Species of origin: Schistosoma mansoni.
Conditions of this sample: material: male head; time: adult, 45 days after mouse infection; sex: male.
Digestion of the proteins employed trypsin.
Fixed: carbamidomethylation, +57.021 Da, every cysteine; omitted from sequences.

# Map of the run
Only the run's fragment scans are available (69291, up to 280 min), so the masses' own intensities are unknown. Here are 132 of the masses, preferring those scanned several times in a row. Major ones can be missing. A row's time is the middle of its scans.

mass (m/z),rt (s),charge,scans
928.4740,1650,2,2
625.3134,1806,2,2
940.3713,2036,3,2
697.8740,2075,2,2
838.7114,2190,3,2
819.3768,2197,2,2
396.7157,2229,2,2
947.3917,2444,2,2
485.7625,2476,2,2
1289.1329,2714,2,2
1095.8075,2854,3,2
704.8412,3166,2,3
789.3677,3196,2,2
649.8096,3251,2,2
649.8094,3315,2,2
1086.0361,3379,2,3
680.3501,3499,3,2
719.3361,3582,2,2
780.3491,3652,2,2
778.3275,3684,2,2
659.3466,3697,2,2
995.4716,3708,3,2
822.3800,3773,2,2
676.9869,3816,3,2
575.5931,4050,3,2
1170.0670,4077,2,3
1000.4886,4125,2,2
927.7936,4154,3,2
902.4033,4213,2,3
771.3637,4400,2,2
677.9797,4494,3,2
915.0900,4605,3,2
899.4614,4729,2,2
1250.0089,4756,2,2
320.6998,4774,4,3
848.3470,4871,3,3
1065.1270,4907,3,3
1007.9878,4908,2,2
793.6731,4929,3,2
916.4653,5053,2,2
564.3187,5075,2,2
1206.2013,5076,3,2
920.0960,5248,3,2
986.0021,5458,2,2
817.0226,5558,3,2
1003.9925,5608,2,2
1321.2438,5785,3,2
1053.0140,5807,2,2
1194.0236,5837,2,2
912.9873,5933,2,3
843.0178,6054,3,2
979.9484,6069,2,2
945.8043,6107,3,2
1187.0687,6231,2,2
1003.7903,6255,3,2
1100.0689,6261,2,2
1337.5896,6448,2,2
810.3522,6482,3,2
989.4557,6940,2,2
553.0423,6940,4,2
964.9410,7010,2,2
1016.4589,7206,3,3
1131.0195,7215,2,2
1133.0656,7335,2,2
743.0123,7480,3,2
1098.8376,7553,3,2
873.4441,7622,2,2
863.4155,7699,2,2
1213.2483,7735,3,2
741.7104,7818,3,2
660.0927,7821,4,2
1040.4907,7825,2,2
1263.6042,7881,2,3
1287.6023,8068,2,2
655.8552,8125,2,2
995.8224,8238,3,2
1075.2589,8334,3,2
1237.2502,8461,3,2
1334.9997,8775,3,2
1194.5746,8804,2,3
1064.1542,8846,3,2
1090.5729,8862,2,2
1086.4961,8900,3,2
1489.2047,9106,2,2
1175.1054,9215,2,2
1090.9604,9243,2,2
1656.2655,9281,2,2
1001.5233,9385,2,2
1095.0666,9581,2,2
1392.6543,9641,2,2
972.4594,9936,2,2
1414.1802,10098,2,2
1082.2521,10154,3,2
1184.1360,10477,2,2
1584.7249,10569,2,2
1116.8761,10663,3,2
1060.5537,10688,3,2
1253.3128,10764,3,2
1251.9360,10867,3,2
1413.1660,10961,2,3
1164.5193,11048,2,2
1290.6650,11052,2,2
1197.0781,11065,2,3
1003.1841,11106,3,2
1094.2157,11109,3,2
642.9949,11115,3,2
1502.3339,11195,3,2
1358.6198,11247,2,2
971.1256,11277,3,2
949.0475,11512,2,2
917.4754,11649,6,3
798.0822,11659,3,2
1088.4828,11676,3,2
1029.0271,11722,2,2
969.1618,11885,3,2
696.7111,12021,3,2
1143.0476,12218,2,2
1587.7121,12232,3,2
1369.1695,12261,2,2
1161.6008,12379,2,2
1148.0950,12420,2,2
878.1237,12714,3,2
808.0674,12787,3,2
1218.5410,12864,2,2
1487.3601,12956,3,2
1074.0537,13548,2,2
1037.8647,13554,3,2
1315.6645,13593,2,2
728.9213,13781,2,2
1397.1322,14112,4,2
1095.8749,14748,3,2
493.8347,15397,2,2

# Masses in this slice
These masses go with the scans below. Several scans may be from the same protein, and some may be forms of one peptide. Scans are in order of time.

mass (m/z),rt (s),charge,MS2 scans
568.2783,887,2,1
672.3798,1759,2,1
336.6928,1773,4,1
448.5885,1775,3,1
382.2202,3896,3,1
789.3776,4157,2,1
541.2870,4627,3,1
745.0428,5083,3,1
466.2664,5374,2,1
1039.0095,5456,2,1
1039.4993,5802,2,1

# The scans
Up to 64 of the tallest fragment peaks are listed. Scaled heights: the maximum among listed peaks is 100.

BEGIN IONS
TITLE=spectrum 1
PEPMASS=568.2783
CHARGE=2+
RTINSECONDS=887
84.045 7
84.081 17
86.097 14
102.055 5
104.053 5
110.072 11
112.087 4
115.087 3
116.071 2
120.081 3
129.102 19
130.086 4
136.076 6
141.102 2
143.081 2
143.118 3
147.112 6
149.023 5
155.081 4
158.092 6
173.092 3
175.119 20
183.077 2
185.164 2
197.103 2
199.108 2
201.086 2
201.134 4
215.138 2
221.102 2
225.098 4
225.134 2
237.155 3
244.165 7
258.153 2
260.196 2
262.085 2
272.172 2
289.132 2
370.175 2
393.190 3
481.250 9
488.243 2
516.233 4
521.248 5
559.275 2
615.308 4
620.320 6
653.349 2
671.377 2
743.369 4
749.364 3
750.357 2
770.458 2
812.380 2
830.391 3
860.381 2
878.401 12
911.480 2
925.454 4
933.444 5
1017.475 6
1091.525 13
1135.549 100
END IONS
Proposed sequence: TREEVQSMR - 99%
Interpreted peaks: 175.119 is y1 | 393.190 is y3 | 521.248 is y4 | 620.320 is y5 | 749.364 is y6 | 878.401 is y7 | 258.153 is b2 | 516.233 is b4 | 615.308 is b5 | 743.369 is b6 | 830.391 is b7 | 158.092 is y1-17 | 289.132 is y2-17 | 860.381 is y7-18 | 1017.475 is y8-17 | 370.175 is b3-17 | 812.380 is b7-18 | 488.243 is a4 | 559.275 is precursor-18^2 | 1135.549 is precursor | 84.045 is imm. E-18 | 102.055 is imm. E | 104.053 is imm. M | 112.087 is imm. R-17

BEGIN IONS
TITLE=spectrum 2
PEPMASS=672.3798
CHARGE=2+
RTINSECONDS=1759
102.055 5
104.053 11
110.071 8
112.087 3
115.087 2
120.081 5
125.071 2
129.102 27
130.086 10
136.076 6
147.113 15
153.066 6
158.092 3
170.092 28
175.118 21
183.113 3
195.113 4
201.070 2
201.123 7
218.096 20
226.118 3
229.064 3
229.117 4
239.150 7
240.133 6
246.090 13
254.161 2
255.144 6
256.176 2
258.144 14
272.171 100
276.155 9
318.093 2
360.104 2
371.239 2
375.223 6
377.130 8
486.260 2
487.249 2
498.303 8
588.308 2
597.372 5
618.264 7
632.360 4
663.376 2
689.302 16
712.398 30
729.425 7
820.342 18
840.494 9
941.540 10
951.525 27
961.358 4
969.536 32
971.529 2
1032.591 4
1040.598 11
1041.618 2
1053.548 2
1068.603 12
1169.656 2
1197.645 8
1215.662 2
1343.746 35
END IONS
Proposed sequence: VRIEVDKEVEK - 99%
Interpreted peaks: 147.113 is y1 | 276.155 is y2 | 375.223 is y3 | 632.360 is y5 | 256.176 is b2 | 498.303 is b4 | 597.372 is b5 | 712.398 is b6 | 840.494 is b7 | 969.536 is b8 | 1068.603 is b9 | 1197.645 is b10 | 129.102 is y1-18 | 130.086 is y1-17 | 258.144 is y2-18 | 486.260 is y4-18 | 239.150 is b2-17 | 951.525 is b8-18 | 941.540 is a8 | 1169.656 is a10 | 663.376 is precursor-18^2 | 1343.746 is precursor | 102.055 is imm. E | 112.087 is imm. R-17

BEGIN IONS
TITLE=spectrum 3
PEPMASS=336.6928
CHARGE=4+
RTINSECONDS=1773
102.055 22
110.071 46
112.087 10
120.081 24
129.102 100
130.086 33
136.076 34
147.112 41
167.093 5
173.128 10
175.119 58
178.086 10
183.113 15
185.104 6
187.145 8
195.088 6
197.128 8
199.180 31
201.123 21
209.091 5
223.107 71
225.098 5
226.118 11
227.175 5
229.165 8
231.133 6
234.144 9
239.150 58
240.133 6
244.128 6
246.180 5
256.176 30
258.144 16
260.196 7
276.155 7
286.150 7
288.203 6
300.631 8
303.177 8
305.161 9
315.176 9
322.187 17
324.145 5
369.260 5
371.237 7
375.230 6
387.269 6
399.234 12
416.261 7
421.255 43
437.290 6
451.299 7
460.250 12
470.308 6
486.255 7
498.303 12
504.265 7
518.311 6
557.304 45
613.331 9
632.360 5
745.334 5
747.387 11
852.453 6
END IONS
Same neutral mass as scan 2, at another charge and at about the same time. Recurring here: scan 2's b2, b4, y1, y2 and y5.
Proposed sequence: VRIEVDKEVEK - 99%
Interpreted peaks: 147.112 is y1 | 276.155 is y2 | 504.265 is y4 | 632.360 is y5 | 747.387 is y6 | 256.176 is b2 | 369.260 is b3 | 498.303 is b4 | 129.102 is y1-18 | 130.086 is y1-17 | 258.144 is y2-18 | 486.255 is y4-18 | 239.150 is b2-17 | 120.081 is b2-17^2 | 470.308 is a4 | 399.234 is internal RIE | 102.055 is imm. E | 112.087 is imm. R-17

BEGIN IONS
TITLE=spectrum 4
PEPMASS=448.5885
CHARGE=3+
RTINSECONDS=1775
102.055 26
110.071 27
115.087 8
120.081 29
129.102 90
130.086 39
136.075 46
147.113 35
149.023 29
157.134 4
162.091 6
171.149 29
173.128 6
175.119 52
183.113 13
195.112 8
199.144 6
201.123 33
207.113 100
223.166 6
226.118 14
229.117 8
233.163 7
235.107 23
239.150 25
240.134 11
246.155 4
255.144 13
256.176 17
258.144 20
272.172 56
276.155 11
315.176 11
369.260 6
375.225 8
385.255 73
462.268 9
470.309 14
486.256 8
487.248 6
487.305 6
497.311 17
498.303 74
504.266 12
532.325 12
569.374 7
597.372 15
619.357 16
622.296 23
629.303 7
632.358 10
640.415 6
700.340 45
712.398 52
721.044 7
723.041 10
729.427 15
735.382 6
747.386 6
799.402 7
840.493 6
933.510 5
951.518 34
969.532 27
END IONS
The same neutral mass as scan 2, at another charge and at about the same time. The peaks in common include scan 2's b5, b6, b7, b8, y1, y2, y3 and y5.
Proposed sequence: VRIEVDKEVEK - 99%
Interpreted peaks: 147.113 is y1 | 276.155 is y2 | 375.225 is y3 | 504.266 is y4 | 632.358 is y5 | 747.386 is y6 | 256.176 is b2 | 369.260 is b3 | 498.303 is b4 | 597.372 is b5 | 712.398 is b6 | 840.493 is b7 | 969.532 is b8 | 129.102 is y1-18 | 130.086 is y1-17 | 258.144 is y2-18 | 486.256 is y4-18 | 239.150 is b2-17 | 120.081 is b2-17^2 | 951.518 is b8-18 | 470.309 is a4 | 569.374 is a5 | 102.055 is imm. E

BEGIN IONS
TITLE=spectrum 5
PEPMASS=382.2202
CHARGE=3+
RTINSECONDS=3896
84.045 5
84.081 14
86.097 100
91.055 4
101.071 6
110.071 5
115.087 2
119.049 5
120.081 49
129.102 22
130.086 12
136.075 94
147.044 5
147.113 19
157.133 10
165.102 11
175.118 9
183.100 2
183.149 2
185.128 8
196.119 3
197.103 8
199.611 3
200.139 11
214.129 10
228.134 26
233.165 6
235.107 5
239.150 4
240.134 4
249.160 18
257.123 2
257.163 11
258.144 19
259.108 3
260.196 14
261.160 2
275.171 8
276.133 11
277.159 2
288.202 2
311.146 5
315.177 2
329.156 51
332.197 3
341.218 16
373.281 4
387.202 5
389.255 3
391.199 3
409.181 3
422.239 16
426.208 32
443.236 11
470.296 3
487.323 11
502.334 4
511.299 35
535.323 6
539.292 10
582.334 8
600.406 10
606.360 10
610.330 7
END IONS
Proposed sequence: GRDPIALFQK - 99%
Interpreted peaks: 147.113 is y1 | 275.171 is y2 | 422.239 is y3 | 535.323 is y4 | 606.360 is y5 | 214.129 is b2 | 329.156 is b3 | 426.208 is b4 | 539.292 is b5 | 610.330 is b6 | 129.102 is y1-18 | 130.086 is y1-17 | 257.163 is y2-18 | 258.144 is y2-17 | 196.119 is b2-18 | 197.103 is b2-17 | 311.146 is b3-18 | 409.181 is b4-17 | 511.299 is a5 | 582.334 is a6 | 157.133 is internal IA-28 | 185.128 is internal IA | 233.165 is internal LF-28 | 261.160 is internal LF | 276.133 is internal FQ | 332.197 is internal ALF | 84.045 is imm. Q-17 | 84.081 is imm. K-17 | 86.097 is imm. L/I | 101.071 is imm. Q | 120.081 is imm. F

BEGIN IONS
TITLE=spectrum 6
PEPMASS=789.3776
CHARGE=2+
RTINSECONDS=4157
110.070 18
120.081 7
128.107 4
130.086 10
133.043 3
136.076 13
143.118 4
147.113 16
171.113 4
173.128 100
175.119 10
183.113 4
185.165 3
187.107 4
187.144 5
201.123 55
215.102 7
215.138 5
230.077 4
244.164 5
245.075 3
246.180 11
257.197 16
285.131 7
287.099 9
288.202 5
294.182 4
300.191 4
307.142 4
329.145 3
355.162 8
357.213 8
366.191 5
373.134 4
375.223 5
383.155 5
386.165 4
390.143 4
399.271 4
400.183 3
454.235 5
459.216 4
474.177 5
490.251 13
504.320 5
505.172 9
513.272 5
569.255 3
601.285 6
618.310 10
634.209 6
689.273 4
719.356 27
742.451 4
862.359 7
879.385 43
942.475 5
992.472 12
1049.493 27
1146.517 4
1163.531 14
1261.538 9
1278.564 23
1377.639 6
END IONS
Proposed sequence: SIVDNGLCTQDEVK - 99%
Interpreted peaks: 147.113 is y1 | 246.180 is y2 | 375.223 is y3 | 490.251 is y4 | 618.310 is y5 | 719.356 is y6 | 879.385 is y7 | 992.472 is y8 | 1049.493 is y9 | 1163.531 is y10 | 1278.564 is y11 | 1377.639 is y12 | 201.123 is b2 | 300.191 is b3 | 130.086 is y1-17 | 357.213 is y3-18 | 601.285 is y5-17 | 862.359 is y7-17 | 1146.517 is y10-17 | 1261.538 is y11-17 | 183.113 is b2-18 | 569.255 is b6-17 | 173.128 is a2 | 143.118 is internal GL-28 | 171.113 is internal GL | 187.107 is internal VD-28 | 215.102 is internal VD | 230.077 is internal DN | 245.075 is internal DE | 287.099 is internal DNG | 329.145 is internal VDN | 373.134 is internal QDE | 386.165 is internal VDNG | 390.143 is internal CTQ | 400.183 is internal DNGL | 505.172 is internal CTQD | 133.043 is imm. C(cam)

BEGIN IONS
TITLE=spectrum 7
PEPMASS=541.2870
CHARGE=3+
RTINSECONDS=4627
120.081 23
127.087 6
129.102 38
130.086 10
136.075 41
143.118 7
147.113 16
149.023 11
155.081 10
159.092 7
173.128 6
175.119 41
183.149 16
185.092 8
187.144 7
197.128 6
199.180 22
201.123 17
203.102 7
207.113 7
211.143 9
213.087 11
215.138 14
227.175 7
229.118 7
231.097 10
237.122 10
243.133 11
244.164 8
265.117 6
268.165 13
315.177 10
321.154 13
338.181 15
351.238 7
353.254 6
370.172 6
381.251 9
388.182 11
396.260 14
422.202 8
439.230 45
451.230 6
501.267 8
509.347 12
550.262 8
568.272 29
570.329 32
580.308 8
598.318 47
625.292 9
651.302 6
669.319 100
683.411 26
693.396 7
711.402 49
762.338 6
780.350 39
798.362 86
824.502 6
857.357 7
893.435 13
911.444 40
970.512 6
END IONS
Proposed sequence: SDKGPILLETETYR - 99%
Interpreted peaks: 175.119 is y1 | 338.181 is y2 | 439.230 is y3 | 568.272 is y4 | 669.319 is y5 | 798.362 is y6 | 911.444 is y7 | 388.182 is b4 | 598.318 is b6 | 711.402 is b7 | 321.154 is y2-17 | 422.202 is y3-17 | 550.262 is y4-18 | 651.302 is y5-18 | 780.350 is y6-18 | 893.435 is y7-18 | 370.172 is b4-18 | 580.308 is b6-18 | 693.396 is b7-18 | 683.411 is a7 | 127.087 is internal GP-28 | 155.081 is internal GP | 183.149 is internal PI-28 | 199.180 is internal IL-28 | 203.102 is internal ET-28 | 211.143 is internal PI | 213.087 is internal ET-18 | 215.138 is internal LE-28 | 227.175 is internal IL | 231.097 is internal ET | 237.122 is internal TY-28 | 243.133 is internal LE | 265.117 is internal TY | 268.165 is internal GPI | 381.251 is internal GPIL | 396.260 is internal KGPI | 136.075 is imm. Y

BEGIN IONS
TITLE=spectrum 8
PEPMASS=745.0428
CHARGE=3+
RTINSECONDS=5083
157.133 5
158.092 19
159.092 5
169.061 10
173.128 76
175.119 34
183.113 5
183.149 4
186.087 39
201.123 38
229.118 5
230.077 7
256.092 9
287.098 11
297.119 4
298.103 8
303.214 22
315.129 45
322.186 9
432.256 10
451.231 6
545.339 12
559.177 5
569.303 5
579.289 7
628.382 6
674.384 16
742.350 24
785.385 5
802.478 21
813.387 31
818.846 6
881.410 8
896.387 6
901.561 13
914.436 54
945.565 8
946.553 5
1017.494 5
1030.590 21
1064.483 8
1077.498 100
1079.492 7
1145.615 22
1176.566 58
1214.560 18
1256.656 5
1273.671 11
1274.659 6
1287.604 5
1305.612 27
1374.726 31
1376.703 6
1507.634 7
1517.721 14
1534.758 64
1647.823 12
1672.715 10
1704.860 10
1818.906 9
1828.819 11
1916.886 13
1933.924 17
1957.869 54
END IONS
Against scan 6, the neutral mass is about 655.37 Da heavier. Shared peaks include that scan's b2. Shifted by that mass: that scan's y1 to 802.478 (y6 here), y3 to 1030.590 (y8 here), y4 to 1145.615 (y9 here), y5 to 1273.671 (y10 here), y6 to 1374.726 (y11 here).
Proposed sequence: SIVDNGLCTQDEVKEIEKR - 99%
Interpreted peaks: 175.119 is y1 | 303.214 is y2 | 432.256 is y3 | 545.339 is y4 | 674.384 is y5 | 802.478 is y6 | 1030.590 is y8 | 1145.615 is y9 | 1273.671 is y10 | 1374.726 is y11 | 1534.758 is y12 | 1647.823 is y13 | 1704.860 is y14 | 1818.906 is y15 | 1933.924 is y16 | 201.123 is b2 | 158.092 is y1-17 | 1256.656 is y10-17 | 1517.721 is y12-17 | 1916.886 is y16-17 | 183.113 is b2-18 | 173.128 is a2 | 229.118 is internal EV | 230.077 is internal DN | 287.098 is internal DNG
Apparently also in the isolation window: NAEVYTAYQFER [z=2] - 186.087 is b2 | 315.129 is b3 | 451.231 is y3 | 579.289 is y4 | 742.350 is y5 | 813.387 is y6 | 914.436 is y7 | 1077.498 is y8 | 1176.566 is y9 | 1305.612 is y10

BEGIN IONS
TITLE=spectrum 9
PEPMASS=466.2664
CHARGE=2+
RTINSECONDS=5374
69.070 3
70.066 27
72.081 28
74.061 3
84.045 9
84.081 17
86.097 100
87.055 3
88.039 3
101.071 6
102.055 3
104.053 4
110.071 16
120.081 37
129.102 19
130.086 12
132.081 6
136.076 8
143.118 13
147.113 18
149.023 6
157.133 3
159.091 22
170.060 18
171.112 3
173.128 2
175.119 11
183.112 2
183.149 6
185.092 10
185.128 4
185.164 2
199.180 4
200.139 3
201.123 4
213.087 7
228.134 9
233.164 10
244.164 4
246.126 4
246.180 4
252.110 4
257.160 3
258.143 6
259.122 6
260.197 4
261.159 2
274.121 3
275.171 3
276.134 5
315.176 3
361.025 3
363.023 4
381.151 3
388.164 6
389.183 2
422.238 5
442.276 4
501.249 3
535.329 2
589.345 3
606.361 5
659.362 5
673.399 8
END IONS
Relative to scan 5, the neutral mass is about 213.12 Da lighter. Recurring here: scan 5's y1, y2, y3, y4 and y5. Shifted by that mass: scan 5's b4 to 213.087 (b2 here).
Proposed sequence: DPIALFQK - 99%
Interpreted peaks: 147.113 is y1 | 275.171 is y2 | 422.238 is y3 | 535.329 is y4 | 606.361 is y5 | 213.087 is b2 | 129.102 is y1-18 | 130.086 is y1-17 | 257.160 is y2-18 | 258.143 is y2-17 | 88.039 is a1 | 185.092 is a2 | 157.133 is internal IA-28 | 185.128 is internal IA | 233.164 is internal LF-28 | 261.159 is internal LF | 276.134 is internal FQ | 70.066 is imm. P | 84.045 is imm. Q-17 | 84.081 is imm. K-17 | 86.097 is imm. L/I | 101.071 is imm. Q | 120.081 is imm. F

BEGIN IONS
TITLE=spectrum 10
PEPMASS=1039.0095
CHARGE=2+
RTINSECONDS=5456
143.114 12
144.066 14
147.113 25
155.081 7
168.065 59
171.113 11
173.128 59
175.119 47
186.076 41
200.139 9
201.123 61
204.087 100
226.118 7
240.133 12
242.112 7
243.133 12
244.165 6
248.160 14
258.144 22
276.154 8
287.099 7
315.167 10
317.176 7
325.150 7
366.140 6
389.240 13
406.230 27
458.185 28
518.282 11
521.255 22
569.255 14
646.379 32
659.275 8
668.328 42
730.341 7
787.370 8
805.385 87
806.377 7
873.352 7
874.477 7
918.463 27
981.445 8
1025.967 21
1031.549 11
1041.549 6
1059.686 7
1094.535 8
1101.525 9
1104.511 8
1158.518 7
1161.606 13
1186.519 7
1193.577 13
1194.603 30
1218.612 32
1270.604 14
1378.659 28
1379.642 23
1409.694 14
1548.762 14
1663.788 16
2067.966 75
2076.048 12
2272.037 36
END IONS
Compared with scan 8, the neutral mass is about 156.10 Da lighter. Shared peaks include that scan's b2. Moved by the same mass: scan 8's y2 to 147.113 (y1 here), y3 to 276.154 (y2 here), y4 to 389.240 (y3 here), y5 to 518.282 (y4 here), y6 to 646.379 (y5 here).
Proposed sequence: SIVDNGLCTQDEVKEIEK - 99%
Interpreted peaks: 147.113 is y1 | 276.154 is y2 | 389.240 is y3 | 518.282 is y4 | 646.379 is y5 | 874.477 is y7 | 1218.612 is y10 | 1378.659 is y11 | 1548.762 is y13 | 201.123 is b2 | 258.144 is y2-18 | 569.255 is b6-17 | 1186.519 is b11-17 | 173.128 is a2 | 287.099 is internal DNG

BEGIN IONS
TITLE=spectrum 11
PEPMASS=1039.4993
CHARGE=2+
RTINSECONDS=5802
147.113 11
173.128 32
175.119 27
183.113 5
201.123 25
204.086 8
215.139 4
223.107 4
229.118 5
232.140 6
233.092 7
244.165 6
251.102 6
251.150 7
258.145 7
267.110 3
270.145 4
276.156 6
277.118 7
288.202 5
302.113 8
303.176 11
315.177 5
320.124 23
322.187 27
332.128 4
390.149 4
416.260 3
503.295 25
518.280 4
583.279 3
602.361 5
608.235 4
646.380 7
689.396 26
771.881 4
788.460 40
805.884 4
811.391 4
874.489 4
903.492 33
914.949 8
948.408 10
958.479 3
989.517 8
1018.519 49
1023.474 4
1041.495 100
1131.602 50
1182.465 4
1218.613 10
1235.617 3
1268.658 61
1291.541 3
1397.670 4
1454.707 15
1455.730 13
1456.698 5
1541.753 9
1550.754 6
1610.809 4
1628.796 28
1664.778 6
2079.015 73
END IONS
Relative to scan 10, this peptide measures about 0.98 Da heavier. The peaks in common include scan 10's b2, y1, y2, y4, y5, y7 and y10.
Proposed sequence: SIVDN(+0.98)GLCTQDEVKEIEK - 80%
Interpreted peaks: 147.113 is y1 | 276.156 is y2 | 518.280 is y4 | 646.380 is y5 | 874.489 is y7 | 989.517 is y8 | 1218.613 is y10 | 201.123 is b2 | 258.145 is y2-18 | 183.113 is b2-18 | 173.128 is a2

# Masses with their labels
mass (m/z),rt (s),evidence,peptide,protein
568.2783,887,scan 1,TREEVQSMR,Pyruvate dehydrogenase E1 component subunit alpha (G4VT40)
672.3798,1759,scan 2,VRIEVDKEVEK,Pyruvate dehydrogenase E1 component subunit alpha (G4VT40)
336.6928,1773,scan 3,VRIEVDKEVEK,Pyruvate dehydrogenase E1 component subunit alpha (G4VT40)
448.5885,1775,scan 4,VRIEVDKEVEK,Pyruvate dehydrogenase E1 component subunit alpha (G4VT40)
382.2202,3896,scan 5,GRDPIALFQK,Pyruvate dehydrogenase E1 component subunit alpha (G4VT40)
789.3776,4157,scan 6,SIVDNGLCTQDEVK,Pyruvate dehydrogenase E1 component subunit alpha (G4VT40)
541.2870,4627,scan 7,SDKGPILLETETYR,Pyruvate dehydrogenase E1 component subunit alpha (G4VT40)
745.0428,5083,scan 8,SIVDNGLCTQDEVKEIEKR,Pyruvate dehydrogenase E1 component subunit alpha (G4VT40)
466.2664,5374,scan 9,DPIALFQK,Pyruvate dehydrogenase E1 component subunit alpha (G4VT40)
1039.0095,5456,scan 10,SIVDNGLCTQDEVKEIEK,Pyruvate dehydrogenase E1 component subunit alpha (G4VT40)
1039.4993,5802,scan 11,SIVDN(+0.98)GLCTQDEVKEIEK (uncertain),"Pyruvate dehydrogenase E1 component subunit alpha (G4VT40), if the peptide is right"

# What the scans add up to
- Scans 1, 2, 3, 4, 5, 6, 7, 8, 9 and 10: 8 peptides of Pyruvate dehydrogenase E1 component subunit alpha (G4VT40). These scans cover residues 274-287, 302-310 and 312-351 of its 393 residues. Scan 11 may belong here too.